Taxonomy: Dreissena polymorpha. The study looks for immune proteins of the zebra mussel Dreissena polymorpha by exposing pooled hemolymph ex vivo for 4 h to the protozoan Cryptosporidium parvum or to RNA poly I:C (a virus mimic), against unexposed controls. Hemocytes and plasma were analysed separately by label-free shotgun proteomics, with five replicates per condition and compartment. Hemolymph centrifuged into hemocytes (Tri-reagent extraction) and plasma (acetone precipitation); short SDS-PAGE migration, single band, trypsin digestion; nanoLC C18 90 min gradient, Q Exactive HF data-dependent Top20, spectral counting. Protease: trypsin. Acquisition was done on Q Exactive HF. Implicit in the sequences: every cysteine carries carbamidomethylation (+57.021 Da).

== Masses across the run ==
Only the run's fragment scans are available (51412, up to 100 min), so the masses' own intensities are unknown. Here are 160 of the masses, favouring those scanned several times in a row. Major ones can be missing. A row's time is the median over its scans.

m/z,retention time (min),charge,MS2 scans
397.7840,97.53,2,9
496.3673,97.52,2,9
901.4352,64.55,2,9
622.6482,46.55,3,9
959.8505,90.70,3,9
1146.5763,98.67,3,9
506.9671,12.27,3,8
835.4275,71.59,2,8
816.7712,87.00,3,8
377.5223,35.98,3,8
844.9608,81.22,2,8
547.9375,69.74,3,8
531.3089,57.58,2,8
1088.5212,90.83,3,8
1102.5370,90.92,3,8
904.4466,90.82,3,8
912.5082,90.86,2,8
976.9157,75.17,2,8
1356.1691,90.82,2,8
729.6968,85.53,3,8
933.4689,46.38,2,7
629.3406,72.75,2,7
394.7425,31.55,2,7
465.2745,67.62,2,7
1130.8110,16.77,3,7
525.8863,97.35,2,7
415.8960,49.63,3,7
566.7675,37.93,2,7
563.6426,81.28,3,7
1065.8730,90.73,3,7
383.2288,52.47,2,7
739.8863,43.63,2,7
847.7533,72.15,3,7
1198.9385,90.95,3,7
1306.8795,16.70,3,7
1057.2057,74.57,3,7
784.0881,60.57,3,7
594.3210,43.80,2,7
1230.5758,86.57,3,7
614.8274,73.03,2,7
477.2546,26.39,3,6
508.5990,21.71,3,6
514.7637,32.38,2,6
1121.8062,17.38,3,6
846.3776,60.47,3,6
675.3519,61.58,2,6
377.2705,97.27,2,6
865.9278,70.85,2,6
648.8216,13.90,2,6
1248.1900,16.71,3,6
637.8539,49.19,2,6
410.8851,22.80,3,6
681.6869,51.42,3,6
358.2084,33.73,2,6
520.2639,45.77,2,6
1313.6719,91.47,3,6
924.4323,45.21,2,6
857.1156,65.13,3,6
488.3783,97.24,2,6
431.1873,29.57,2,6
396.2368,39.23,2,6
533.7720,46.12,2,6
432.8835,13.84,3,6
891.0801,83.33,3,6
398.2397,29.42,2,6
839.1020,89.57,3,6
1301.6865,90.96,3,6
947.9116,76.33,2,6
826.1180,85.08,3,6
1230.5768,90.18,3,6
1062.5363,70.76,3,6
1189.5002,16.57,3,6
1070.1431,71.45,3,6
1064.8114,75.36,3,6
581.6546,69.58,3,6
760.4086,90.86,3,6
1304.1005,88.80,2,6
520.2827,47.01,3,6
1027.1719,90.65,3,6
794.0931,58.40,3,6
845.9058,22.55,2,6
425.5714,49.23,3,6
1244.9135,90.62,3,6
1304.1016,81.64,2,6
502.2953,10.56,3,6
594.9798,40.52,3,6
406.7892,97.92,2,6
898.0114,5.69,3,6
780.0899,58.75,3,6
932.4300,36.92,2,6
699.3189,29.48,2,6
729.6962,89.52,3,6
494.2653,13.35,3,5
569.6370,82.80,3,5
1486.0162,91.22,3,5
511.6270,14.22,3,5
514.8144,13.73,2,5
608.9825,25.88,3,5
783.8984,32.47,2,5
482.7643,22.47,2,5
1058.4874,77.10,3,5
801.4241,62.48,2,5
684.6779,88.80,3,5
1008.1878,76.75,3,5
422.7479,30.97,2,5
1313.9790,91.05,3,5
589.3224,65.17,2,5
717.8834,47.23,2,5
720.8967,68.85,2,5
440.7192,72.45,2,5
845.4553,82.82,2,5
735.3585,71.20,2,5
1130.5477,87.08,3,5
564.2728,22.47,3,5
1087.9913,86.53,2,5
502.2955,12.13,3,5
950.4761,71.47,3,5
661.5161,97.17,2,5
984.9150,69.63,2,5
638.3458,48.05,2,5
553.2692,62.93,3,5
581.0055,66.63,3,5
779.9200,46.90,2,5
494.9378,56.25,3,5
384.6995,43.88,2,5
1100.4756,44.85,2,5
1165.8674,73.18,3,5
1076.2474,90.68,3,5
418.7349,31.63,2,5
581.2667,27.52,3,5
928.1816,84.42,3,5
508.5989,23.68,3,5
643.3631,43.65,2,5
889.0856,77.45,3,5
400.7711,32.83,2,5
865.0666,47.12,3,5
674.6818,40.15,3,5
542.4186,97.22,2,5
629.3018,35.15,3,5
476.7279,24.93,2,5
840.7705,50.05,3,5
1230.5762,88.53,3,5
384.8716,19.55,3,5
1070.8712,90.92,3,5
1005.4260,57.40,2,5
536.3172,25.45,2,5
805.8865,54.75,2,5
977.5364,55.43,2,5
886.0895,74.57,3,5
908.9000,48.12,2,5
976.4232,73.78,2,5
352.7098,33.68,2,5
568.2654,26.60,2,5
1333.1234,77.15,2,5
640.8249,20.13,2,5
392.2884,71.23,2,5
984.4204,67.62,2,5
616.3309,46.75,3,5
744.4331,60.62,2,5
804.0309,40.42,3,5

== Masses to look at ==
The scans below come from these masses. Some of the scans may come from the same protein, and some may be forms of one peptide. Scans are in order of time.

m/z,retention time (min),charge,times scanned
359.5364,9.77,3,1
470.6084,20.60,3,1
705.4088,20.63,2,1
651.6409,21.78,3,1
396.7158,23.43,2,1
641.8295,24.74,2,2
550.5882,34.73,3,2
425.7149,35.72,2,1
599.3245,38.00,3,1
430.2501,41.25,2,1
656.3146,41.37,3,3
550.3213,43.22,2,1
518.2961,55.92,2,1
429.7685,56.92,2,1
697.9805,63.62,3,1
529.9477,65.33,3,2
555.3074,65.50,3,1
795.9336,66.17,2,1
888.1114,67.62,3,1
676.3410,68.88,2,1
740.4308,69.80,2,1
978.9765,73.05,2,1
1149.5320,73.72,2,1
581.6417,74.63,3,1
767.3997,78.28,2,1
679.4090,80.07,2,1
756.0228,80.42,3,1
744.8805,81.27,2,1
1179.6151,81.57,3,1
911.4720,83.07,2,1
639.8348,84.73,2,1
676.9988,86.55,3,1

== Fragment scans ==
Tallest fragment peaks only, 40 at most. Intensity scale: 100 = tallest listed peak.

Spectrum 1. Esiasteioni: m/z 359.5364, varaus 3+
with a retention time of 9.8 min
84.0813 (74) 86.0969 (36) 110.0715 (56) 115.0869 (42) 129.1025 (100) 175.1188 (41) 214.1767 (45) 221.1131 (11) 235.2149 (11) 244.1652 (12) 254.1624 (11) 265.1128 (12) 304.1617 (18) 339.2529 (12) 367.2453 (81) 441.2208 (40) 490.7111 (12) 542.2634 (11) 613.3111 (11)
Hits:
1. RPLPATHER - 99%
From: MIF4G domain-containing protein (DPMN_091574, A0A9D4R036)
Peak identities: b3 = 367.2453 | H immonium = 110.0715 | y1 = 175.1188 | y3 = 441.2208 | L/I immonium = 86.0969 | y2 = 304.1617 | a3 = 339.2529 | y5 = 613.3111 | y4 = 542.2634 | y3++ = 221.1131 | b2 = 254.1624

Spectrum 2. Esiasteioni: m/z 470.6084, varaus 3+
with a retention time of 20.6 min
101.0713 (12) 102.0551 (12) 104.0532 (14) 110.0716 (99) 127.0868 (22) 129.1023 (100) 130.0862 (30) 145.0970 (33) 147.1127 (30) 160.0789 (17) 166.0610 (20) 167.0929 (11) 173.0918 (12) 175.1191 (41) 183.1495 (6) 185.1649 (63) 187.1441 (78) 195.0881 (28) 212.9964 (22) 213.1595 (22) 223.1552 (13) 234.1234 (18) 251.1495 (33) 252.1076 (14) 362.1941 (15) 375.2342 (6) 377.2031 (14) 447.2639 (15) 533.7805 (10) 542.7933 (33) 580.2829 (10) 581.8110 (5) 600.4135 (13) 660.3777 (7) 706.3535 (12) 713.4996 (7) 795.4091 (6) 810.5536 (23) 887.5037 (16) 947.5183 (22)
Hits:
1. VILHGNTGLKTEK - 90%
From: Uncharacterized protein (DPMN_159604, A0A9D4IQV8)
Peak identities: y1-H2O = 129.1023 | H immonium = 110.0716 | a2 = 185.1649 | y10++ = 542.7933 | y1-NH3 = 130.0862 | y1 = 147.1127 | b2 = 213.1595 | y9 = 947.5183 | b9-H2O = 887.5037 | y10+++ = 362.1941 | y3 = 377.2031 | E immonium = 102.0551 | y10-H2O++ = 533.7805

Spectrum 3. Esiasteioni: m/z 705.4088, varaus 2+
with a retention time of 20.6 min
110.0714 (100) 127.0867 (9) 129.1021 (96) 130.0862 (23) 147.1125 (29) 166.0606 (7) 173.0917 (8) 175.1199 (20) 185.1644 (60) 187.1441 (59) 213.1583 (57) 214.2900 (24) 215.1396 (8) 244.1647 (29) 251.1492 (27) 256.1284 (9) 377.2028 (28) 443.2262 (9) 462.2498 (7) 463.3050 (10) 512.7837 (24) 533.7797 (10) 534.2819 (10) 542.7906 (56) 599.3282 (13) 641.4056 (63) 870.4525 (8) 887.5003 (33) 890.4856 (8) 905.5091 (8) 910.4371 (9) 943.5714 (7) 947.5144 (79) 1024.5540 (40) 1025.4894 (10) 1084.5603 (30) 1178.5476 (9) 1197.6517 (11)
Same neutral mass as scan 2, in a different charge state and at about the same time. Shared peaks include that scan's b2, y1, y3, y9 and y10++.
Hits:
1. VILHGNTGLKTEK - 99%
From: Uncharacterized protein (DPMN_159604, A0A9D4IQV8)
Peak identities: H immonium = 110.0714 | y1-H2O = 129.1021 | y9 = 947.5144 | a2 = 185.1644 | b2 = 213.1583 | y10++ = 542.7906 | b9-H2O = 887.5003 | y10 = 1084.5603 | y1 = 147.1125 | y3 = 377.2028 | int(LH) = 251.1492 | y1-NH3 = 130.0862 | y11++ = 599.3282 | y11 = 1197.6517 | y10-NH3++ = 534.2819 | y10-H2O++ = 533.7797 | b4 = 463.3050 | b9 = 905.5091 | y8 = 890.4856

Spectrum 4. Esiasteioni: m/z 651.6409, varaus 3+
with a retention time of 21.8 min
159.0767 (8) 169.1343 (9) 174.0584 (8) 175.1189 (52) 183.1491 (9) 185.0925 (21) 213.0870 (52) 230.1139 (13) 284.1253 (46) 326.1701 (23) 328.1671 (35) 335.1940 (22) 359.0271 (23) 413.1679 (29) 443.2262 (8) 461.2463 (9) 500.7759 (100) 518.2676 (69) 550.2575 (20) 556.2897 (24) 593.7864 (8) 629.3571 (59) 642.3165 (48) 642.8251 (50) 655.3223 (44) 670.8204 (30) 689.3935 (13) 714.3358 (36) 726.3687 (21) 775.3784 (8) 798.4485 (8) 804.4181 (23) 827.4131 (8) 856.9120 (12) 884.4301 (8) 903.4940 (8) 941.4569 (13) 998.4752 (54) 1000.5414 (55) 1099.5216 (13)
Hits:
1. LPDAESGPSTGGGTAHGGGTAR - 99%
From: JmjC domain-containing protein (DPMN_111514, A0A9D4QP36)
Peak identities: y6 = 518.2676 | y12 = 998.4752 | int(PD) = 213.0870 | y1 = 175.1189 | y15++ = 642.3165 | int(PDA) = 284.1253 | y7 = 655.3223 | y17++ = 714.3358 | y7++ = 328.1671 | y16++ = 670.8204 | int(PDAE) = 413.1679 | b3 = 326.1701 | y8 = 726.3687 | int(PS) = 185.0925 | y13++ = 550.2575 | int(GTA) = 230.1139 | y11 = 941.4569 | y13 = 1099.5216 | y5 = 461.2463 | a2 = 183.1491 | int(TG) = 159.0767 | y9 = 827.4131 | y14++ = 593.7864 | y10 = 884.4301

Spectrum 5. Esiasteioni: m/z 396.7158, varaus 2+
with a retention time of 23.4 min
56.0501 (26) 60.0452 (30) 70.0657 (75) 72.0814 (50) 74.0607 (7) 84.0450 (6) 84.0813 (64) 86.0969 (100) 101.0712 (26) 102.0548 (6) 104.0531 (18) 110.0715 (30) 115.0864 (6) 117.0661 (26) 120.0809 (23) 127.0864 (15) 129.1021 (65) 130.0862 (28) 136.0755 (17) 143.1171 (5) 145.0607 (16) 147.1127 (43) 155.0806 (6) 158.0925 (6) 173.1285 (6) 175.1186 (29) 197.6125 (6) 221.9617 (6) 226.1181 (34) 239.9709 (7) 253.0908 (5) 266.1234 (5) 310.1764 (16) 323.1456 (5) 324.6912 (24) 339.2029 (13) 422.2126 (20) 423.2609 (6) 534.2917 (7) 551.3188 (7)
Hits:
1. SGPQIYK - 99%
From: ARHGEF1-like PH domain-containing protein (DPMN_078424, A0A9D3YQH3)
Peak identities: L/I immonium = 86.0969 | P immonium = 70.0657 | y1-H2O = 129.1021 | K-NH3 immonium = 84.0813 | y1 = 147.1127 | int(PQ) = 226.1181 | a1 = 60.0452 | y1-NH3 = 130.0862 | Q immonium = 101.0712 | a2 = 117.0661 | y5++ = 324.6912 | Y immonium = 136.0755 | y2 = 310.1764 | b2 = 145.0607 | int(GP-CO) = 127.0864 | int(PQI) = 339.2029 | y4-NH3 = 534.2917 | y4 = 551.3188 | y3 = 423.2609 | int(GP) = 155.0806 | Q-NH3 immonium = 84.0450

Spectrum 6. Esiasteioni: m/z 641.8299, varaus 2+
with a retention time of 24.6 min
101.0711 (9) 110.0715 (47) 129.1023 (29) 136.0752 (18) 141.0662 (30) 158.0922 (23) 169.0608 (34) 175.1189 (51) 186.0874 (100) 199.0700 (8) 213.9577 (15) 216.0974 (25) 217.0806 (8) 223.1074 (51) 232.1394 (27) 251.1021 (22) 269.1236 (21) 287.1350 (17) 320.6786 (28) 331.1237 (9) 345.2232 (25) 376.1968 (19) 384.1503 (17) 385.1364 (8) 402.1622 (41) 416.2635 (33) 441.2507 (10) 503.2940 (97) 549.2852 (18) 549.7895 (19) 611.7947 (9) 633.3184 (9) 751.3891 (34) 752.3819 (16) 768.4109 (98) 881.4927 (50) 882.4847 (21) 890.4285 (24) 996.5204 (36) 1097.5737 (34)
Hits:
1. ANTDIQHSALGR - 99%
From: Ig-like domain-containing protein (DPMN_093215, A0A9D4R1N1)
Peak identities: b2 = 186.0874 | y7 = 768.4109 | y5 = 503.2940 | y1 = 175.1189 | y8 = 881.4927 | H immonium = 110.0715 | b4 = 402.1622 | y9 = 996.5204 | b2-NH3 = 169.0608 | y10 = 1097.5737 | y7-NH3 = 751.3891 | y4 = 416.2635 | y6++ = 320.6786 | y2 = 232.1394 | int(NT) = 216.0974 | y3 = 345.2232 | a2 = 158.0922 | b3-H2O = 269.1236 | y10++ M+1 = 549.7895 | y7-NH3++ = 376.1968 | y10++ = 549.2852 | b3 = 287.1350 | b4-H2O = 384.1503 | y8++ = 441.2507 | parent-NH3++ = 633.3184 | Q immonium = 101.0711 | int(NTD) = 331.1237 | b4-NH3 = 385.1364 | int(TD) = 217.0806 | int(TD-H2O) = 199.0700

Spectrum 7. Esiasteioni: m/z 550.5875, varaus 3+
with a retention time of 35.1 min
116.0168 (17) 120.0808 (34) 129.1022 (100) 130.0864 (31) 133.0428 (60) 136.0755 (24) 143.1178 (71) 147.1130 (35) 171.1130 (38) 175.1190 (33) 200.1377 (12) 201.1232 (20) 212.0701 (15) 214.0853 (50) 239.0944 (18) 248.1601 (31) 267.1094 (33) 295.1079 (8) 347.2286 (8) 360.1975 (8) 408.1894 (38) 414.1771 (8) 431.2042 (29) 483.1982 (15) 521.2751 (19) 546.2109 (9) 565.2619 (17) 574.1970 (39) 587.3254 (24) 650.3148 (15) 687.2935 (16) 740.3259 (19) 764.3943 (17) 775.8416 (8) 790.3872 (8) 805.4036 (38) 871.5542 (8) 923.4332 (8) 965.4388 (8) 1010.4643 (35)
Hits:
1. VASMNHSCIELCTK - 99%
From: Uncharacterized protein (DPMN_159604, A0A9D4IQV8)
Peak identities: y1-H2O = 129.1022 | a2 = 143.1178 | C(cam) immonium = 133.0428 | b2 = 171.1130 | y3 = 408.1894 | y1 = 147.1130 | y8 = 1010.4643 | y1-NH3 = 130.0864 | y2 = 248.1601 | y12++ = 740.3259 | y4 = 521.2751 | y9-H2O++ = 565.2619 | y5 = 650.3148 | y7 = 923.4332 | y13++ = 775.8416
Looks chimeric with: HEFCLCGGQSETVK [z=3] - b2 = 267.1094 | y3 = 347.2286 | b3 = 414.1771 | b5 = 687.2935 | y8 = 805.4036 | y9 = 965.4388

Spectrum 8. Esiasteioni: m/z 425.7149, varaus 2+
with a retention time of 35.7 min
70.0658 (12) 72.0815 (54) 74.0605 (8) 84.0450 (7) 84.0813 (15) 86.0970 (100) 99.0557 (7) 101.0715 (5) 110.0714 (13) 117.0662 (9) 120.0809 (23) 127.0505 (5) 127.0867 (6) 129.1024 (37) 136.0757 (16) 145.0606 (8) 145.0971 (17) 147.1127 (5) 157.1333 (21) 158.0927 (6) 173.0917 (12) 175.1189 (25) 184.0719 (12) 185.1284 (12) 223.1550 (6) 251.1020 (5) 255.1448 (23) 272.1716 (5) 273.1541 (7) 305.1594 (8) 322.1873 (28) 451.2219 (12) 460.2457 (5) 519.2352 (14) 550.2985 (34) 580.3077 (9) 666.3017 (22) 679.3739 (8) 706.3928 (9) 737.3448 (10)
Hits:
1. IAFSCPR - 99%
From: VOC domain-containing protein (DPMN_010722, A0A9D4RZC1)
Peak identities: L/I immonium = 86.0970 | y1 = 175.1189 | F immonium = 120.0809 | y2-NH3 = 255.1448 | y5 = 666.3017 | a2 = 157.1333 | y4 = 519.2352 | P immonium = 70.0658 | b2 = 185.1284 | y6 = 737.3448 | y1-NH3 = 158.0927 | y2 = 272.1716

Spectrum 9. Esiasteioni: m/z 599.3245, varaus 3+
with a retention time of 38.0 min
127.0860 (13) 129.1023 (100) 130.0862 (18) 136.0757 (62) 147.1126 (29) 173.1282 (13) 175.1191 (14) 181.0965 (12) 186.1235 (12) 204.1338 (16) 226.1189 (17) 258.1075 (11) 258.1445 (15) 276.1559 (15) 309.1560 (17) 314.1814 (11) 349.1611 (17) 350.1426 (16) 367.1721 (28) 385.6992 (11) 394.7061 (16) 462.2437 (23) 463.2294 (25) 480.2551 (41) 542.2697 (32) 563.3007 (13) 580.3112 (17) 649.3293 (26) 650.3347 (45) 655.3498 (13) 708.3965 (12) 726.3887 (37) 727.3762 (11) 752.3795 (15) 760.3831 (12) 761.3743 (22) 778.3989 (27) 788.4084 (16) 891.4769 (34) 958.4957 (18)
Hits:
1. QTHIPQTVIQSSTVEK - 99%
From: Beta-lactamase-related domain-containing protein (DPMN_111493, A0A9D4KDY5)
Peak identities: y1-H2O = 129.1023 | y6 = 650.3347 | b4 = 480.2551 | y8 = 891.4769 | y1 = 147.1126 | b3 = 367.1721 | y7 = 778.3989 | b4-NH3 = 463.2294 | b4-H2O = 462.2437 | y1-NH3 = 130.0862 | b3-H2O = 349.1611 | int(PQ) = 226.1189 | b7-H2O++ = 394.7061 | b7-H2O = 788.4084 | b3-NH3 = 350.1426 | y2-H2O = 258.1445 | y2 = 276.1559 | y5 = 563.3007 | y7-H2O = 760.3831

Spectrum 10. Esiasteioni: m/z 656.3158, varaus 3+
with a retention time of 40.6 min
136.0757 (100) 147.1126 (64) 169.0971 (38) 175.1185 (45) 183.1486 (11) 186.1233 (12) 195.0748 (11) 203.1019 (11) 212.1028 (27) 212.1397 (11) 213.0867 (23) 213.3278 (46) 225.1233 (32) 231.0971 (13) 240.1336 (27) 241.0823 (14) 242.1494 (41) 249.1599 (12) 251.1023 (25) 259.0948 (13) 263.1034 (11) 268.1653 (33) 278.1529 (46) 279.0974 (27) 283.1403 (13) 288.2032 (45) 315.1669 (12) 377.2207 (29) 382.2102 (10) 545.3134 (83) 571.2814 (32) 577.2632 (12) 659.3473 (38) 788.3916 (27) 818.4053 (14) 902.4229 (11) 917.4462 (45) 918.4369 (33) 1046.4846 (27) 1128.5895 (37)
Hits:
1. LQKGEFDTEEENPAVMK via the M+2 peak - 99%
From: MIF4G domain-containing protein (DPMN_091574, A0A9D4R036)
Peak identities: y5 = 545.3134 | y1 = 147.1126 | y2 = 278.1529 | y8 = 917.4462 | b2 = 242.1494 | y6 = 659.3473 | int(PAV) = 268.1653 | b2-NH3 = 225.1233 | y3 = 377.2207 | y7 = 788.3916 | y9 = 1046.4846 | b7 = 818.4053 | int(NPA) = 283.1403 | int(KGE) = 315.1669 | b8-NH3 = 902.4229 | int(NPAV) = 382.2102

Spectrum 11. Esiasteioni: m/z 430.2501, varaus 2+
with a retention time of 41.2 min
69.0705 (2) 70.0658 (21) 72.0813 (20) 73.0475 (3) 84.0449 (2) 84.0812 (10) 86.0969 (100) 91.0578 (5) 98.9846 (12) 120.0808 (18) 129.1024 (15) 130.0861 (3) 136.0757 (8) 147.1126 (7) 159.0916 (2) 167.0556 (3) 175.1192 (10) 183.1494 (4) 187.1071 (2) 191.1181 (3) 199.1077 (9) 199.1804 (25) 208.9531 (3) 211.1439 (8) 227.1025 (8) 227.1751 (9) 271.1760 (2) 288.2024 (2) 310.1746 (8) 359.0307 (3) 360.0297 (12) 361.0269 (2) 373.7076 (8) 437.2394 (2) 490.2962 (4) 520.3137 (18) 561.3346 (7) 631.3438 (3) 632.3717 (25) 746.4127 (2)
Hits:
1. IPEPLYK - 99%
From: Uncharacterized protein (DPMN_035119, A0A9D4RKM5)
Peak identities: L/I immonium = 86.0969 | P immonium = 70.0658 | y4 = 520.3137 | y1-H2O = 129.1024 | K-NH3 immonium = 84.0812 | int(PE-CO) = 199.1077 | int(PE) = 227.1025 | y2 = 310.1746 | y6++ = 373.7076 | b2 = 211.1439 | Y immonium = 136.0757 | y1 = 147.1126 | a2 = 183.1494 | y1-NH3 = 130.0861 | y5-H2O = 631.3438 | b4 = 437.2394 | y6 = 746.4127 | E-H2O immonium = 84.0449

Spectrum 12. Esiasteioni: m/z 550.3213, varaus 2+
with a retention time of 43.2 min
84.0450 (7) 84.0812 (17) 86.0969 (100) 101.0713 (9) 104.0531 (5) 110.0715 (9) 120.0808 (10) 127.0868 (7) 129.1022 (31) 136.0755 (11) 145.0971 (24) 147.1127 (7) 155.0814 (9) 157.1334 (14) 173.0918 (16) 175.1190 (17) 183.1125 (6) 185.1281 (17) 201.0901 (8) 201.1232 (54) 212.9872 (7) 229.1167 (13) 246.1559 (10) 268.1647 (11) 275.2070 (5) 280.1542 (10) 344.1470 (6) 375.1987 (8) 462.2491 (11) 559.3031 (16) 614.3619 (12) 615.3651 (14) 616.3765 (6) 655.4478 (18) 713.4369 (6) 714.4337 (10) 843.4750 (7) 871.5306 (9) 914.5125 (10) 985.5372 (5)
Hits:
1. DLDTPGLLKK - 99%
From: Thioredoxin domain-containing protein (DPMN_189484, A0A9D4DTL9)
Peak identities: L/I immonium = 86.0969 | a2 = 201.1232 | y1-H2O = 129.1022 | y6 = 655.4478 | K-NH3 immonium = 84.0812 | b2 = 229.1167 | int(PGL) = 268.1647 | y8 = 871.5306 | y1 = 147.1127 | b3 = 344.1470 | y2 = 275.2070

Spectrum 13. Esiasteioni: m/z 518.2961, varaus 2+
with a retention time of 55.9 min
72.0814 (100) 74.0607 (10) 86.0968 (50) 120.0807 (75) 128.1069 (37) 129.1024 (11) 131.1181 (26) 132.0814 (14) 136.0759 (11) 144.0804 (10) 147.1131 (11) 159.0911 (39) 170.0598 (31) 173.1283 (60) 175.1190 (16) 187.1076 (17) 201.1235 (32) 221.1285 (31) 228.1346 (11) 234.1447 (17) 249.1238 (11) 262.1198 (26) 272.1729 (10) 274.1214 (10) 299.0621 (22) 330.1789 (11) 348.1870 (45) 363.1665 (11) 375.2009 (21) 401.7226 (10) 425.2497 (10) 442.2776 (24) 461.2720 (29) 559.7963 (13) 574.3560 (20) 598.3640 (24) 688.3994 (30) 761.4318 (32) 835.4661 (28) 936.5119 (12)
Hits:
1. VTFNLINSK - 99%
From: Ig-like domain-containing protein (DPMN_093215, A0A9D4R1N1)
Peak identities: V immonium = 72.0814 | F immonium = 120.0807 | a2 = 173.1283 | L/I immonium = 86.0968 | b2 = 201.1235 | int(TF-CO) = 221.1285 | b6 = 688.3994 | y4 = 461.2720 | y7 = 835.4661 | int(FN) = 262.1198 | int(FNL) = 375.2009 | y5 = 574.3560 | y2 = 234.1447 | y8 = 936.5119 | int(TFN) = 363.1665 | b3-H2O = 330.1789 | int(NL) = 228.1346 | y1-H2O = 129.1024 | int(TF) = 249.1238 | y1 = 147.1131 | T immonium = 74.0607

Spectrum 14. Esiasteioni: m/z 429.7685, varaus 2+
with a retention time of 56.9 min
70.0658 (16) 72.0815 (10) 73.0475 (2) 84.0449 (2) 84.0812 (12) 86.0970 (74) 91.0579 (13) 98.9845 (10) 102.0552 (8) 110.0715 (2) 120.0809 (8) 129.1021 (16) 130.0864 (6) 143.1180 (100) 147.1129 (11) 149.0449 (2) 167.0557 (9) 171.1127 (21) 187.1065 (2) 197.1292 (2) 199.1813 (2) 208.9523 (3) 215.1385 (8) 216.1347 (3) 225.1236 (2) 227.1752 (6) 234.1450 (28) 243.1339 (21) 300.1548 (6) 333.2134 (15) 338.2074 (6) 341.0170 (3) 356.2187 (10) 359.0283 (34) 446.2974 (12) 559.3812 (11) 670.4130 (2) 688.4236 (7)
Hits:
1. GLELLVSK - 99%
From: Uncharacterized protein (DPMN_159604, A0A9D4IQV8)
Peak identities: a2 = 143.1180 | L/I immonium = 86.0970 | y2 = 234.1450 | b2 = 171.1127 | int(LE) = 243.1339 | y1-H2O = 129.1021 | y3 = 333.2134 | K-NH3 immonium = 84.0812 | y4 = 446.2974 | y5 = 559.3812 | y1 = 147.1129 | V immonium = 72.0815 | int(LEL) = 356.2187 | y4-NH3++ = 215.1385 | E immonium = 102.0552 | y6 = 688.4236 | int(LL) = 227.1752 | int(LEL-H2O) = 338.2074 | b3 = 300.1548 | y1-NH3 = 130.0864 | y2-H2O = 216.1347 | int(VS) = 187.1065 | E-H2O immonium = 84.0449 | int(LE-H2O) = 225.1236 | y6-H2O = 670.4130 | int(LL-CO) = 199.1813

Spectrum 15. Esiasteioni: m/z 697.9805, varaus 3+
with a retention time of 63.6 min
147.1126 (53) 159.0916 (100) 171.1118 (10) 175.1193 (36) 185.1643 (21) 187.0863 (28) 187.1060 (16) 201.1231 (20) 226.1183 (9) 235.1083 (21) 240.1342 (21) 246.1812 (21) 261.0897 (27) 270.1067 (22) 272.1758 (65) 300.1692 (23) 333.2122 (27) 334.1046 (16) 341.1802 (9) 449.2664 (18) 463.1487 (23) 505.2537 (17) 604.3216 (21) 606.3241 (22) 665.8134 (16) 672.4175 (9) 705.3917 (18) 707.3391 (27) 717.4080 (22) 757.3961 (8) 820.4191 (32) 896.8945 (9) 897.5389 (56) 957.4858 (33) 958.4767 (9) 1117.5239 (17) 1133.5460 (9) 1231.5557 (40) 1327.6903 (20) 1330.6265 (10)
Hits:
1. IWSDMEVNCHDVSWSVK - 99%
From: Ig-like domain-containing protein (DPMN_093215, A0A9D4R1N1)
Peak identities: W immonium = 159.0916 | a2 = 272.1758 | y1 = 147.1126 | y10 = 1231.5557 | y8 = 957.4858 | y7 = 820.4191 | y3 = 333.2122 | int(ME) = 261.0897 | int(SDME) = 463.1487 | b2 = 300.1692 | y5 = 606.3241 | y2 = 246.1812 | y6 = 705.3917 | y9 = 1117.5239 | int(SDM) = 334.1046 | y11++ = 665.8134 | int(VS) = 187.1060 | y11 = 1330.6265 | y15++ = 896.8945

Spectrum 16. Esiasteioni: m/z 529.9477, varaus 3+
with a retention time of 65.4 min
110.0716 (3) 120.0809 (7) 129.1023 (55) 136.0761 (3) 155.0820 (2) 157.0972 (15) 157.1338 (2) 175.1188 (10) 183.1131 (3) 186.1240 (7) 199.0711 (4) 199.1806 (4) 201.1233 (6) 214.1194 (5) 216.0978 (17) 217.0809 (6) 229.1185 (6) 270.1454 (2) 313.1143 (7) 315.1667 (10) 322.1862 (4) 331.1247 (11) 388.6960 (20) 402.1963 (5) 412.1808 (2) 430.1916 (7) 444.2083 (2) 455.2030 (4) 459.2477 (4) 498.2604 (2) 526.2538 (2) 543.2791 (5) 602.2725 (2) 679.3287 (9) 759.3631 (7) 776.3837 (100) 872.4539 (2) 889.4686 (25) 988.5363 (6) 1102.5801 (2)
Hits:
1. GVLDTNVLPGYHFR - 99%
From: Uncharacterized protein (DPMN_159604, A0A9D4IQV8)
Peak identities: y6 = 776.3837 | a2 = 129.1023 | y7 = 889.4686 | y6++ = 388.6960 | int(TN) = 216.0978 | b2 = 157.0972 | int(DTN) = 331.1247 | int(TNV) = 315.1667 | y1 = 175.1188 | y5 = 679.3287 | int(DTN-H2O) = 313.1143 | int(NV-CO) = 186.1240 | int(DTNV) = 430.1916 | y6-NH3 = 759.3631 | F immonium = 120.0809 | int(LD) = 229.1185 | int(LD-CO) = 201.1233 | int(DT) = 217.0809 | y8 = 988.5363 | int(NV) = 214.1194 | y9-NH3++ = 543.2791 | y2 = 322.1862 | int(PGYH) = 455.2030 | y3 = 459.2477 | int(DT-H2O) = 199.0711 | Y immonium = 136.0761 | H immonium = 110.0716 | int(PG) = 155.0820 | int(LDTN) = 444.2083 | y9 = 1102.5801 | int(PGYHF) = 602.2725

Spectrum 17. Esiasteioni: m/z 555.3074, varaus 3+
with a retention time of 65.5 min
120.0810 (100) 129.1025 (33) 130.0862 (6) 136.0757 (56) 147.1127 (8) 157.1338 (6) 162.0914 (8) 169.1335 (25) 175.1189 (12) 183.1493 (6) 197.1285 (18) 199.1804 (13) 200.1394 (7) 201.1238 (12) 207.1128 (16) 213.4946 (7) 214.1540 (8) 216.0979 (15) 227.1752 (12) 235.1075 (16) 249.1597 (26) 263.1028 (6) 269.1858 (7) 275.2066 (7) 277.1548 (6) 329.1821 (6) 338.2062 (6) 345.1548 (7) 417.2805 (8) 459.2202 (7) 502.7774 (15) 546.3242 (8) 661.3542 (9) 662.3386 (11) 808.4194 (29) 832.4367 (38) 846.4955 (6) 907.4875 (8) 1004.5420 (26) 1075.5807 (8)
Hits:
1. FSQILAPVFDEAAKK - 99%
From: Thioredoxin domain-containing protein (DPMN_189484, A0A9D4DTL9)
Peak identities: F immonium = 120.0810 | y1-H2O = 129.1025 | y7 = 808.4194 | y9 = 1004.5420 | int(PV-CO) = 169.1335 | int(PV) = 197.1285 | b2 = 235.1075 | a2 = 207.1128 | int(SQ) = 216.0979 | y9++ = 502.7774 | int(IL-CO) = 199.1804 | int(IL) = 227.1752 | y6 = 661.3542 | y4 = 417.2805 | y1 = 147.1127 | y8 = 907.4875 | y5 = 546.3242 | y10 = 1075.5807 | b3-H2O = 345.1548 | b4-NH3 = 459.2202 | y2 = 275.2066 | int(AK) = 200.1394 | y1-NH3 = 130.0862 | int(FD) = 263.1028 | int(SQI) = 329.1821

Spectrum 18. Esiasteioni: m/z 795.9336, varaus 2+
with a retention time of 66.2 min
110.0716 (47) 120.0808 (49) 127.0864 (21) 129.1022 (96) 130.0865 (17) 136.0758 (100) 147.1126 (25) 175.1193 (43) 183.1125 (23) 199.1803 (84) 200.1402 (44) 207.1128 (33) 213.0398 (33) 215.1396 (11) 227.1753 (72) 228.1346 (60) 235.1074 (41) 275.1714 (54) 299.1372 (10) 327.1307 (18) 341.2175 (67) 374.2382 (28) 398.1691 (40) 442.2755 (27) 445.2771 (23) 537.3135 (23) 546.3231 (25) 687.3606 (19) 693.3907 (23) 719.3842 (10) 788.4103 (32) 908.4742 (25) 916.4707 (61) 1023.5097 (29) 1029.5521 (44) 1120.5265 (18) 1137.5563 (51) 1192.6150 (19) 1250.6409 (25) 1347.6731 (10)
Hits:
1. ILNLNDNTFTAVGAK - 90%
From: Ran-GTPase activating protein 1 C-terminal domain-containing protein (DPMN_103550, A0A9D4H9Z2)
Peak identities: y1-H2O = 129.1022 | a2 = 199.1803 | b2 = 227.1753 | b3 = 341.2175 | int(LN) = 228.1346 | y3 = 275.1714 | y11 = 1137.5563 | F immonium = 120.0808 | y2-H2O = 200.1402 | y10 = 1023.5097 | y4 = 374.2382 | y12 = 1250.6409 | y6 = 546.3231 | y9 = 908.4742 | y1 = 147.1126 | y5 = 445.2771 | y7 = 693.3907 | y11-NH3 = 1120.5265 | y1-NH3 = 130.0865
Looks chimeric with: SFYYIQTNMPVAR [z=2] - y1 = 175.1193 | b2 = 235.1074 | b3 = 398.1691 | y4 = 442.2755 | y6 = 687.3606 | y7 = 788.4103 | y8 = 916.4707 | y9 = 1029.5521 | y10 = 1192.6150

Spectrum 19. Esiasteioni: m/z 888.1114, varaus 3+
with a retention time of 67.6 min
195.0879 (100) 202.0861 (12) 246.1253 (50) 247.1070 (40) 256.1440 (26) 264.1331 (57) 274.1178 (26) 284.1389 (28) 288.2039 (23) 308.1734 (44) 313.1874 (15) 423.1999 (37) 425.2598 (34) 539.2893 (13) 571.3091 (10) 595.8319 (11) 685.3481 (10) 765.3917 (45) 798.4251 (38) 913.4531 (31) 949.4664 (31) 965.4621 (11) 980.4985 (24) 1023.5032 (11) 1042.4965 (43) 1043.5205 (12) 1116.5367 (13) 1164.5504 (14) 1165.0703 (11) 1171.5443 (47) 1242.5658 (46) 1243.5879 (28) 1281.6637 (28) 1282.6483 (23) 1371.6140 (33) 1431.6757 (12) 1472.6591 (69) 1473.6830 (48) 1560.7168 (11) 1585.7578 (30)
Hits:
1. GHLDKVDPSKITEAEEDLMEHIR - 75%
Peak identities: b2 = 195.0879 | y12 = 1472.6591 | y9 = 1171.5443 | y10 = 1242.5658 | b7 = 765.3917 | b3 = 308.1734 | y8 = 1042.4965 | y6 = 798.4251 | b4 = 423.1999 | y3 = 425.2598 | y11 = 1371.6140 | b9 = 949.4664 | y7 = 913.4531 | y13 = 1585.7578 | b18-H2O++ = 980.4985 | y2 = 288.2039 | int(PSK) = 313.1874 | b10++ = 539.2893 | b11++ = 595.8319 | y5 = 685.3481

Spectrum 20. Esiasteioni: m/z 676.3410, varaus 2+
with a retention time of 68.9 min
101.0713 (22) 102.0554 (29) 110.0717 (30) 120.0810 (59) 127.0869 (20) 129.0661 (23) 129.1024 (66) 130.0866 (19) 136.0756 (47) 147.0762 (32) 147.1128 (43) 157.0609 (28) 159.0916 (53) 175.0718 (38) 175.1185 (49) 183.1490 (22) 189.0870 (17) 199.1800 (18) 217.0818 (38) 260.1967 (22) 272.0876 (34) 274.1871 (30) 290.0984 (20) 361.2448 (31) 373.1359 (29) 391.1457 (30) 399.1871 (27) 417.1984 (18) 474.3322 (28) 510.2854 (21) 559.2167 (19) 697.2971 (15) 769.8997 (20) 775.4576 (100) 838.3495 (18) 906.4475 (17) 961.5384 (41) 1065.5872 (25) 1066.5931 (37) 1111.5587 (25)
Hits:
1. SSDTWVSDLTIK - 99%
From: Ig-like domain-containing protein (DPMN_093215, A0A9D4R1N1)
Peak identities: y7 = 775.4576 | y1-H2O = 129.1024 | W immonium = 159.0916 | y1 = 147.1128 | y8 = 961.5384 | int(DT) = 217.0818 | b2 = 175.0718 | b3-H2O = 272.0876 | a2 = 147.0762 | y3 = 361.2448 | b4 = 391.1457 | b4-H2O = 373.1359 | b2-H2O = 157.0609 | y4 = 474.3322 | y2 = 260.1967 | b3 = 290.0984 | y1-NH3 = 130.0866 | b5-H2O = 559.2167 | int(SDLT) = 417.1984 | int(DT-CO) = 189.0870

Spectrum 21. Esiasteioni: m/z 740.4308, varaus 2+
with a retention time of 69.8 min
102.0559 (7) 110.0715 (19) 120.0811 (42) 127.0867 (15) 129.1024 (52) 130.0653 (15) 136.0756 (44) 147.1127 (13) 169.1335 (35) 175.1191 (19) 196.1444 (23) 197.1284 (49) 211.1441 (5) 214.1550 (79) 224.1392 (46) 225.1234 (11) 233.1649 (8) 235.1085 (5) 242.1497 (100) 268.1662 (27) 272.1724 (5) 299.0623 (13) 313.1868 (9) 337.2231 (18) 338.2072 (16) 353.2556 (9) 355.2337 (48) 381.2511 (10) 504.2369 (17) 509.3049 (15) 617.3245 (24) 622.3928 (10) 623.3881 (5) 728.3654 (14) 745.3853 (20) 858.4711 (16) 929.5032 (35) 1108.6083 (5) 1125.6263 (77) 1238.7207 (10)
Hits:
1. QLIPVAIQLNQDK - 99%
From: Uncharacterized protein (DPMN_159604, A0A9D4IQV8)
Peak identities: b2 = 242.1497 | a2 = 214.1550 | y10 = 1125.6263 | y1-H2O = 129.1024 | int(PV) = 197.1284 | b3 = 355.2337 | b2-H2O = 224.1392 | int(PV-CO) = 169.1335 | y8 = 929.5032 | int(PVA) = 268.1662 | y5 = 617.3245 | y6 = 745.3853 | b3-H2O = 337.2231 | y4 = 504.2369 | y7 = 858.4711 | b3-NH3 = 338.2072 | int(PVAIQ) = 509.3049 | y1 = 147.1127 | b2-NH3 = 225.1234 | b6 = 622.3928 | y11 = 1238.7207 | int(IPVA) = 381.2511 | int(AIQ) = 313.1868 | int(IP) = 211.1441 | y10-NH3 = 1108.6083

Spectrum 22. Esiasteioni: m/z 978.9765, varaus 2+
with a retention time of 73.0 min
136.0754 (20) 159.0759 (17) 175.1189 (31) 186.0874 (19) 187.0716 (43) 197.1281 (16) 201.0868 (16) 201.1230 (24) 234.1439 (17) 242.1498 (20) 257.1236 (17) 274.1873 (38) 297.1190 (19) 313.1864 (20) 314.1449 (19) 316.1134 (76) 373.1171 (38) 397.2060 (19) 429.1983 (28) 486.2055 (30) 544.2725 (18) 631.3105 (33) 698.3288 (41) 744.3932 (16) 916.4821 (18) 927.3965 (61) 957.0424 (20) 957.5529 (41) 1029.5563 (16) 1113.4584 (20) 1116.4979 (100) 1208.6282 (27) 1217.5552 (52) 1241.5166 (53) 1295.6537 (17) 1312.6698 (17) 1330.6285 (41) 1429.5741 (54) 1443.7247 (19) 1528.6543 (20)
Hits:
1. SLAFDQSGTYLAVAGSDVR - 50%
From: Pre-mRNA-processing factor 19 (DPMN_011832, A0A9D4N2C9), if the peptide is right
Peak identities: y2 = 274.1873 | y1 = 175.1189 | y12 = 1208.6282 | b2 = 201.1230 | Y immonium = 136.0754 | y13 = 1295.6537

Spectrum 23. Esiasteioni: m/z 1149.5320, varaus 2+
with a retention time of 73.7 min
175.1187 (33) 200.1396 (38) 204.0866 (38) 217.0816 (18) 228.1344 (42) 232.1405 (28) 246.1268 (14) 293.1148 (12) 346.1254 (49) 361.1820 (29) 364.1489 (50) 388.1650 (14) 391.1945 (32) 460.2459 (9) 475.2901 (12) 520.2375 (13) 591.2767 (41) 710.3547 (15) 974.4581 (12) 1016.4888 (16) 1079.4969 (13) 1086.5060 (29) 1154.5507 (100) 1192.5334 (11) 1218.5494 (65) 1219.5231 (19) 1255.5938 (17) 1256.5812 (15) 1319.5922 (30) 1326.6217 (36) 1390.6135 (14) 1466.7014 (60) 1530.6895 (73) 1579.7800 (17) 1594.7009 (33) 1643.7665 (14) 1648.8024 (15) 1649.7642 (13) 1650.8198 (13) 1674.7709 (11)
Hits:
1. NLYEAIGM(ox)ATPM(ox)YTSYVEGR - 90%
From: Ig-like domain-containing protein (DPMN_093215, A0A9D4R1N1)
Peak identities: y10-CH4SO = 1154.5507 | y14-CH4SO = 1530.6895 | y10 = 1218.5494 | int(YEA) = 364.1489 | b2 = 228.1344 | b5 = 591.2767 | a2 = 200.1396 | y1 = 175.1187 | y14 = 1594.7009 | b3 = 391.1945 | y11 = 1319.5922 | y3 = 361.1820 | y2 = 232.1405 | y11-CH4SO = 1255.5938 | y6 = 710.3547 | y15-CH4SO = 1643.7665 | y12 = 1390.6135 | b4 = 520.2375 | y8 = 974.4581 | y4 = 460.2459

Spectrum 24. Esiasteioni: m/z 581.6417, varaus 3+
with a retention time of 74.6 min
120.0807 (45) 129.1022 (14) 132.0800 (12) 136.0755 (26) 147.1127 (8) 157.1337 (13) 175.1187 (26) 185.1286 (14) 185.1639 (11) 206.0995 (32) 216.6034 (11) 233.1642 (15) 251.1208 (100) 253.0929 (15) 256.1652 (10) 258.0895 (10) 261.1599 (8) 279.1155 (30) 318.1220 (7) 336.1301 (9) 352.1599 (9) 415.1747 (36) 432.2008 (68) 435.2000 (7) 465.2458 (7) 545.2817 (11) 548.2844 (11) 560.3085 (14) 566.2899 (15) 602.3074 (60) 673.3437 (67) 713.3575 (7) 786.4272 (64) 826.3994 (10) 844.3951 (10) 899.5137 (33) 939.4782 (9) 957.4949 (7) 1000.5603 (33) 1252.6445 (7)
Hits:
1. MFIVDHTILAGLPCR - 99%
From: Uncharacterized protein (DPMN_159604, A0A9D4IQV8)
Peak identities: a2 = 251.1208 | y3 = 432.2008 | y6 = 673.3437 | y7 = 786.4272 | y5 = 602.3074 | F immonium = 120.0807 | y3-NH3 = 415.1747 | y9 = 1000.5603 | y8 = 899.5137 | b2 = 279.1155 | y1 = 175.1187 | int(DH) = 253.0929 | int(FI-CO) = 233.1642 | y10-H2O++ = 560.3085 | int(LA) = 185.1286 | int(LA-CO) = 157.1337 | y4 = 545.2817 | y3++ = 216.6034 | b7 = 844.3951 | int(PC) = 258.0895 | b8-H2O = 939.4782 | int(VDH) = 352.1599 | int(FI) = 261.1599 | y11 = 1252.6445 | y2-NH3 = 318.1220 | int(IVDH) = 465.2458

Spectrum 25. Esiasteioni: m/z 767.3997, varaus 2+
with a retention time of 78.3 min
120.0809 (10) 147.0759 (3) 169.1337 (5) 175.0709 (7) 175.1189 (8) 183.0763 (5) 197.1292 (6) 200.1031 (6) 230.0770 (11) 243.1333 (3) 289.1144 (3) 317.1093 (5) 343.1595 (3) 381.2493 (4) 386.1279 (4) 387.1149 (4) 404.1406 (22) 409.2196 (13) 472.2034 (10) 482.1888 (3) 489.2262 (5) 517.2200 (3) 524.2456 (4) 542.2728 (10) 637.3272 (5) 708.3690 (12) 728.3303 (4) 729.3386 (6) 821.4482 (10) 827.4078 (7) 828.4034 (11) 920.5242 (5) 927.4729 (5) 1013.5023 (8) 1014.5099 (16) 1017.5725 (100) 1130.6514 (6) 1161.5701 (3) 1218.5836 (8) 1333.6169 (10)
Hits:
1. SSNDLPVLAIDSFR - 99%
From: Thioredoxin domain-containing protein (DPMN_189484, A0A9D4DTL9)
Peak identities: y9 = 1017.5725 | b4 = 404.1406 | y3 = 409.2196 | y6 = 708.3690 | int(ND) = 230.0770 | F immonium = 120.0809 | y7 = 821.4482 | y1 = 175.1189 | b2 = 175.0709 | int(PV) = 197.1292 | y10 = 1130.6514 | a5 = 489.2262 | int(PV-CO) = 169.1337 | int(SND) = 317.1093 | y8 = 920.5242 | y5 = 637.3272 | b4-H2O = 386.1279 | int(PVLA) = 381.2493 | y4 = 524.2456 | b4-NH3 = 387.1149 | b5 = 517.2200 | b3 = 289.1144 | int(NDL) = 343.1595 | a2 = 147.0759

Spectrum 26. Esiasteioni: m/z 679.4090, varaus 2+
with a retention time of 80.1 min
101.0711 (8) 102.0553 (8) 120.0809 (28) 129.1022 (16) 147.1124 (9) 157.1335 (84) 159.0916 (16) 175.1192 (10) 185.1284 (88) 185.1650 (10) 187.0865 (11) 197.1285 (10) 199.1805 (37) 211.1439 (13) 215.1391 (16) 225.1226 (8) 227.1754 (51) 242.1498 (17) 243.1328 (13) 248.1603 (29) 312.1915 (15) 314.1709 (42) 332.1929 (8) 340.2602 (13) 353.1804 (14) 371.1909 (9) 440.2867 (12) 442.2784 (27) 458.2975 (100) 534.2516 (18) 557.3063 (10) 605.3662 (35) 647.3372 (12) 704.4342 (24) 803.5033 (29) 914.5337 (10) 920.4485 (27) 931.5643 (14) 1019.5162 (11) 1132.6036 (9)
Hits:
1. ALELQVVFPLTK - 99%
From: Ig-like domain-containing protein (DPMN_093215, A0A9D4R1N1)
Peak identities: y4 = 458.2975 | b2 = 185.1284 | a2 = 157.1335 | b3 = 314.1709 | y5 = 605.3662 | y7 = 803.5033 | y2 = 248.1603 | F immonium = 120.0809 | y6 = 704.4342 | int(LQ) = 242.1498 | int(LT) = 215.1391 | y1-H2O = 129.1022 | int(PLT) = 312.1915 | y8 = 931.5643 | int(ELQ-H2O) = 353.1804 | int(LE) = 243.1328 | int(PL) = 211.1439 | y4-H2O = 440.2867 | y8-NH3 = 914.5337 | int(LT-H2O) = 197.1285 | y1 = 147.1124 | int(ELQ) = 371.1909 | Q immonium = 101.0711 | int(LE-H2O) = 225.1226 | E immonium = 102.0553
Looks chimeric with: LLLVSWISDNAK [z=2] - b2 = 227.1754 | y3 = 332.1929 | b3 = 340.2602 | y5 = 534.2516 | y6 = 647.3372 | y8 = 920.4485 | y9 = 1019.5162 | y10 = 1132.6036

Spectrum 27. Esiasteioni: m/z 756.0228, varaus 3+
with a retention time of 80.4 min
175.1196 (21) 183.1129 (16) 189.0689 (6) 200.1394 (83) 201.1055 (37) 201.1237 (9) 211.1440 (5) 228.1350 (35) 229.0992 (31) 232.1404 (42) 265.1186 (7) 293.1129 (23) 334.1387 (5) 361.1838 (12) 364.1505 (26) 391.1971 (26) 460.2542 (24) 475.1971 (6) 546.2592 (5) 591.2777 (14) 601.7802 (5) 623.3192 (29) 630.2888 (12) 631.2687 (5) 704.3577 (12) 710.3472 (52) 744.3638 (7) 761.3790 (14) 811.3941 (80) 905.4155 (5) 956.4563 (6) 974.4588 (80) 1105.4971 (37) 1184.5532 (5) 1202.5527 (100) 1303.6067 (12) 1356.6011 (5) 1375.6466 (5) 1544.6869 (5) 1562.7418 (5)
Compared with scan 23, the neutral mass is about 32.00 Da lighter. The peaks in common include that scan's b3, b5, y1, y2, y3, y4, y6 and y8.
Hits:
1. NLYEAIGMATPMYTSYVEGR - 99%
From: Ig-like domain-containing protein (DPMN_093215, A0A9D4R1N1)
Peak identities: y10 = 1202.5527 | a2 = 200.1394 | y8 = 974.4588 | y7 = 811.3941 | y6 = 710.3472 | y2 = 232.1404 | y9 = 1105.4971 | int(PM-CO) = 201.1055 | b2 = 228.1350 | int(PM) = 229.0992 | y5 = 623.3192 | b3 = 391.1971 | int(YEA) = 364.1505 | y4 = 460.2542 | int(YE) = 293.1129 | y1 = 175.1196 | b5 = 591.2777 | b7 = 761.3790 | y11 = 1303.6067 | y3 = 361.1838 | b6 = 704.3577 | int(YT) = 265.1186 | b7-NH3 = 744.3638 | int(GM) = 189.0689 | y8-H2O = 956.4563 | y10++ = 601.7802 | y14-H2O = 1544.6869 | y10-H2O = 1184.5532

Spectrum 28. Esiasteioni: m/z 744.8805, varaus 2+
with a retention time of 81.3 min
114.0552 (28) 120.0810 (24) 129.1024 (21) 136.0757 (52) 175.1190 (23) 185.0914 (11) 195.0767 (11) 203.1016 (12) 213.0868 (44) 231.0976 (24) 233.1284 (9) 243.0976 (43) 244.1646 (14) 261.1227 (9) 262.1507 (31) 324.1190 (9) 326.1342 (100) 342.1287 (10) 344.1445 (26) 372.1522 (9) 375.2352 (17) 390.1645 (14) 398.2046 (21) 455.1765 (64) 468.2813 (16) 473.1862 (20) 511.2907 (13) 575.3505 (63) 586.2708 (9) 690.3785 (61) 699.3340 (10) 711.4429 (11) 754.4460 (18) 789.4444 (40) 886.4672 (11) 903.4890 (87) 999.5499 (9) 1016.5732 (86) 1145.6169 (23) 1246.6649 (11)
Hits:
1. (ac)-AETELNVDSLISR - 99%
From: Serine/threonine-protein phosphatase (DPMN_088164, A0A9D4KUC0)
Peak identities: b3-H2O = 326.1342 | y8 = 903.4890 | y9 = 1016.5732 | b4-H2O = 455.1765 | y5 = 575.3505 | y6 = 690.3785 | int(ET-H2O) = 213.0868 | b2 = 243.0976 | y7 = 789.4444 | y2 = 262.1507 | b1 = 114.0552 | b3 = 344.1445 | int(ET) = 231.0976 | y10 = 1145.6169 | y1 = 175.1190 | b4 = 473.1862 | y3 = 375.2352 | int(ET-CO) = 203.1016 | y8-NH3 = 886.4672 | y11 = 1246.6649 | b5 = 586.2708 | y9-NH3 = 999.5499

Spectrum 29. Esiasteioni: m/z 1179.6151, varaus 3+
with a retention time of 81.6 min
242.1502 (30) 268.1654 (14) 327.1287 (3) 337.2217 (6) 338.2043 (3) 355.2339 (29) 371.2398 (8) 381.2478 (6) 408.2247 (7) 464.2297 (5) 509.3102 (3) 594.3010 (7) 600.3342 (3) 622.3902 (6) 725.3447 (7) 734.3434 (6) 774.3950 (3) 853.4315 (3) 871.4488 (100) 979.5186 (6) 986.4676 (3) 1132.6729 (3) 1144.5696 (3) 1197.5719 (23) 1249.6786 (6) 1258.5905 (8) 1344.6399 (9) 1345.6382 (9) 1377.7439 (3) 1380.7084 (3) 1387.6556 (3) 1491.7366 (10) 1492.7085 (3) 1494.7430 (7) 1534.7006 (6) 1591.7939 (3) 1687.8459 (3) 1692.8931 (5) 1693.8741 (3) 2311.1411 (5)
Hits:
1. QLIPVAIQLNQDKGTDNPVFFPNDPPNVWMK via the M+1 peak - 60%
2. QLIPVAIQLN(deam)QDKGTDNPVFFPNDPPNVWMK - 10%
3. QLIPVAIQLNQDKGTDN(deam)PVFFPNDPPNVWMK - 10%
From: Uncharacterized protein (DPMN_159604, A0A9D4IQV8)
Peak identities (best match): y7 = 871.4488 | b2 = 242.1502 | b3 = 355.2339 | y10 = 1197.5719 | int(PVA) = 268.1654 | y11 M+1 = 1345.6382 | y11 = 1344.6399 | int(PPNV) = 408.2247 | int(PPNVW) = 594.3010 | int(PPNVWM) = 725.3447 | b6 = 622.3902 | b3-H2O = 337.2217 | int(IPVA) = 381.2478 | y3 = 464.2297 | int(PVAIQ) = 509.3102 | y14 = 1687.8459 | y6 = 774.3950 | int(DNP) = 327.1287 | b3-NH3 = 338.2043 | y8 = 986.4676

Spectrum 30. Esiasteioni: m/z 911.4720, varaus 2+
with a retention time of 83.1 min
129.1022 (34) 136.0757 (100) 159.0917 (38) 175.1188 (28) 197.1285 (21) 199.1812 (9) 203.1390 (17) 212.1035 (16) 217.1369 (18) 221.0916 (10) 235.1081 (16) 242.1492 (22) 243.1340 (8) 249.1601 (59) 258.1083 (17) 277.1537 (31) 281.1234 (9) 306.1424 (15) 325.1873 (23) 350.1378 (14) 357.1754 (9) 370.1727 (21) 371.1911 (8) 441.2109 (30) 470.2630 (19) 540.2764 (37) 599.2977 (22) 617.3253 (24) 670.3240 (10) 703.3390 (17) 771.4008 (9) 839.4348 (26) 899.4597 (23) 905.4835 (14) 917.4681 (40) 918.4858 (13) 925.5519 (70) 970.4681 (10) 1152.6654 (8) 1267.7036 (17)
Hits:
1. VGEALFATQPGSGAAVYLA - 90%
From: N-acetylgalactosamine kinase (DPMN_060696, A0A9D4C6E5)
Peak identities: Y immonium = 136.0757 | b9 = 917.4681 | a2 = 129.1022 | int(PGSGAA) = 441.2109 | b6 = 617.3253 | b9-H2O = 899.4597 | int(AAV) = 242.1492 | int(QPGS) = 370.1727 | b5 = 470.2630 | y2 = 203.1390 | int(GEA) = 258.1083 | y10 = 905.4835 | b4 = 357.1754 | b8-H2O = 771.4008 | int(GEAL) = 371.1911

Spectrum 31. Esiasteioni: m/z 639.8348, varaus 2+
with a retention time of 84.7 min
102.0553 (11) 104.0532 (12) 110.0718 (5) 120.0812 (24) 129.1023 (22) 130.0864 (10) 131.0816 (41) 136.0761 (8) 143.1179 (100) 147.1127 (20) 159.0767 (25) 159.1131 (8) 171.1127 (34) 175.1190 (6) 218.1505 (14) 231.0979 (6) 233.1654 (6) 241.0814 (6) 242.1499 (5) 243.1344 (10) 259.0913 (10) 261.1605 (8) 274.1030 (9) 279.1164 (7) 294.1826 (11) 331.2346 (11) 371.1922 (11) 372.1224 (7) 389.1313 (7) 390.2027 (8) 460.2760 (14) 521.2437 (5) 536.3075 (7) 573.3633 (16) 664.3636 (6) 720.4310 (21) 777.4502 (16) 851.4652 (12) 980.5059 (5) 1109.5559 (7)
Hits:
1. SADDILQELFK - 99%
From: Ran-GTPase activating protein 1 C-terminal domain-containing protein (DPMN_103550, A0A9D4H9Z2)
Peak identities: a2 = 131.0816 | b2 = 159.0767 | F immonium = 120.0812 | y1-H2O = 129.1023 | y1 = 147.1127 | y6 = 777.4502 | y2 = 294.1826 | E immonium = 102.0553 | int(LQE) = 371.1922 | y1-NH3 = 130.0864 | b3 = 274.1030 | int(ELF) = 390.2027 | y4 = 536.3075 | b4 = 389.1313 | y5 = 664.3636

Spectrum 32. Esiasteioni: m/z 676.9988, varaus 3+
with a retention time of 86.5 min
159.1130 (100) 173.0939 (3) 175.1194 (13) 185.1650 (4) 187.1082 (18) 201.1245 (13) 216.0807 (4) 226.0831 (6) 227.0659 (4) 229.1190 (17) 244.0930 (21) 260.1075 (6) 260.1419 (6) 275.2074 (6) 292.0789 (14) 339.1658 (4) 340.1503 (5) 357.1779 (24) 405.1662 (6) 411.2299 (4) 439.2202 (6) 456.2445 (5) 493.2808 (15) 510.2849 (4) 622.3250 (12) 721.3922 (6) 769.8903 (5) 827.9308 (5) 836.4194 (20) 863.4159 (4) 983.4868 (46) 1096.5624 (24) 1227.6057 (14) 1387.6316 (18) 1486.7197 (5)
Hits:
1. SVQDLVCMIFDVESMKK - 99%
From: Poly [ADP-ribose] polymerase (DPMN_086853, A0A9D4KS60)
Peak identities: a2 = 159.1130 | y8 = 983.4868 | y9 = 1096.5624 | int(QDL) = 357.1779 | int(QD) = 244.0930 | y7 = 836.4194 | y11 = 1387.6316 | b2 = 187.1082 | int(DL) = 229.1190 | y4 = 493.2808 | y10 = 1227.6057 | int(CM) = 292.0789 | int(DL-CO) = 201.1245 | y5 = 622.3250 | int(MK) = 260.1419 | y6 = 721.3922 | int(VC) = 260.1075 | y2 = 275.2074 | int(CMI) = 405.1662 | y12 = 1486.7197 | int(VQDL) = 456.2445

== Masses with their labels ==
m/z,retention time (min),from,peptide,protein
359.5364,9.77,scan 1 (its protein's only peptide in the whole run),RPLPATHER,MIF4G domain-containing protein (A0A9D4R036) (rests on one peptide)
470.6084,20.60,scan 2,VILHGNTGLKTEK,Uncharacterized protein (A0A9D4IQV8)
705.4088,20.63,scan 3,VILHGNTGLKTEK,Uncharacterized protein (A0A9D4IQV8)
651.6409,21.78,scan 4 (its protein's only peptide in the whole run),LPDAESGPSTGGGTAHGGGTAR,JmjC domain-containing protein (A0A9D4QP36) (rests on one peptide)
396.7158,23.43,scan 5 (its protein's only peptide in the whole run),SGPQIYK,ARHGEF1-like PH domain-containing protein (A0A9D3YQH3) (rests on one peptide)
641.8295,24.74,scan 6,ANTDIQHSALGR,Ig-like domain-containing protein (A0A9D4R1N1)
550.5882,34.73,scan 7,VASMNHSCIELCTK,Uncharacterized protein (A0A9D4IQV8)
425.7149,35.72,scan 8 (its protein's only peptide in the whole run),IAFSCPR,VOC domain-containing protein (A0A9D4RZC1) (rests on one peptide)
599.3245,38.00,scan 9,QTHIPQTVIQSSTVEK,Beta-lactamase-related domain-containing protein (A0A9D4KDY5)
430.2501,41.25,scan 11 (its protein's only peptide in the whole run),IPEPLYK,Uncharacterized protein (A0A9D4RKM5) (rests on one peptide)
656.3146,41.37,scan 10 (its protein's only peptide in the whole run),LQKGEFDTEEENPAVMK via the M+2 peak,MIF4G domain-containing protein (A0A9D4R036) (rests on one peptide)
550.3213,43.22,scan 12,DLDTPGLLKK,Thioredoxin domain-containing protein (A0A9D4DTL9)
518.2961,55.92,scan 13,VTFNLINSK,Ig-like domain-containing protein (A0A9D4R1N1)
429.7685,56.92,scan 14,GLELLVSK,Uncharacterized protein (A0A9D4IQV8)
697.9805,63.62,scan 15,IWSDMEVNCHDVSWSVK,Ig-like domain-containing protein (A0A9D4R1N1)
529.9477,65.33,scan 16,GVLDTNVLPGYHFR,Uncharacterized protein (A0A9D4IQV8)
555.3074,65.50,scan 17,FSQILAPVFDEAAKK,Thioredoxin domain-containing protein (A0A9D4DTL9)
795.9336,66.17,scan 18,ILNLNDNTFTAVGAK,Ran-GTPase activating protein 1 C-terminal domain-containing protein (A0A9D4H9Z2)
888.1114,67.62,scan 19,GHLDKVDPSKITEAEEDLMEHIR (uncertain),-
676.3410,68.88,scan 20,SSDTWVSDLTIK,Ig-like domain-containing protein (A0A9D4R1N1)
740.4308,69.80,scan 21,QLIPVAIQLNQDK,Uncharacterized protein (A0A9D4IQV8)
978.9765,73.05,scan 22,SLAFDQSGTYLAVAGSDVR (uncertain),"Pre-mRNA-processing factor 19 (A0A9D4N2C9), if the peptide is right"
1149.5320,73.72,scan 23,NLYEAIGM(ox)ATPM(ox)YTSYVEGR,Ig-like domain-containing protein (A0A9D4R1N1)
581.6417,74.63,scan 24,MFIVDHTILAGLPCR,Uncharacterized protein (A0A9D4IQV8)
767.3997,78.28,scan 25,SSNDLPVLAIDSFR,Thioredoxin domain-containing protein (A0A9D4DTL9)
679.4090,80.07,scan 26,ALELQVVFPLTK,Ig-like domain-containing protein (A0A9D4R1N1)
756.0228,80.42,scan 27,NLYEAIGMATPMYTSYVEGR,Ig-like domain-containing protein (A0A9D4R1N1)
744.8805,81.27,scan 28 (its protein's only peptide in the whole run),(ac)-AETELNVDSLISR,Serine/threonine-protein phosphatase (A0A9D4KUC0) (rests on one peptide)
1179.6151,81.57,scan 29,QLIPVAIQLNQDKGTDNPVFFPNDPPNVWMK via the M+1 peak (uncertain),Uncharacterized protein (A0A9D4IQV8)
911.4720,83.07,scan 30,VGEALFATQPGSGAAVYLA,N-acetylgalactosamine kinase (A0A9D4C6E5)
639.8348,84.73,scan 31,SADDILQELFK,Ran-GTPase activating protein 1 C-terminal domain-containing protein (A0A9D4H9Z2)
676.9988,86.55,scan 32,SVQDLVCMIFDVESMKK,Poly [ADP-ribose] polymerase (A0A9D4KS60)

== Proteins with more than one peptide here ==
- Scans 1 and 10: 2 peptides of MIF4G domain-containing protein (DPMN_091574, A0A9D4R036). These scans cover residues 23-48 of its 461 residues.
- Scans 2, 3, 7, 14, 16, 21, 24 and 29: 7 peptides of Uncharacterized protein (DPMN_159604, A0A9D4IQV8). These scans cover residues 29-41, 233-246, 276-290, 309-339, 400-407 and 449-462 of its 665 residues.
- Scans 6, 13, 15, 20, 23, 26 and 27: 6 peptides of Ig-like domain-containing protein (DPMN_093215, A0A9D4R1N1). These scans cover residues 90-101, 126-146, 198-217, 278-294 and 304-315 of its 405 residues.
- Scans 12, 17 and 25: 3 peptides of Thioredoxin domain-containing protein (DPMN_189484, A0A9D4DTL9). These scans cover residues 62-76, 317-330 and 342-351 of its 520 residues.
- Scans 18 and 31: 2 peptides of Ran-GTPase activating protein 1 C-terminal domain-containing protein (DPMN_103550, A0A9D4H9Z2). These scans cover residues 239-253 and 473-483 of its 568 residues.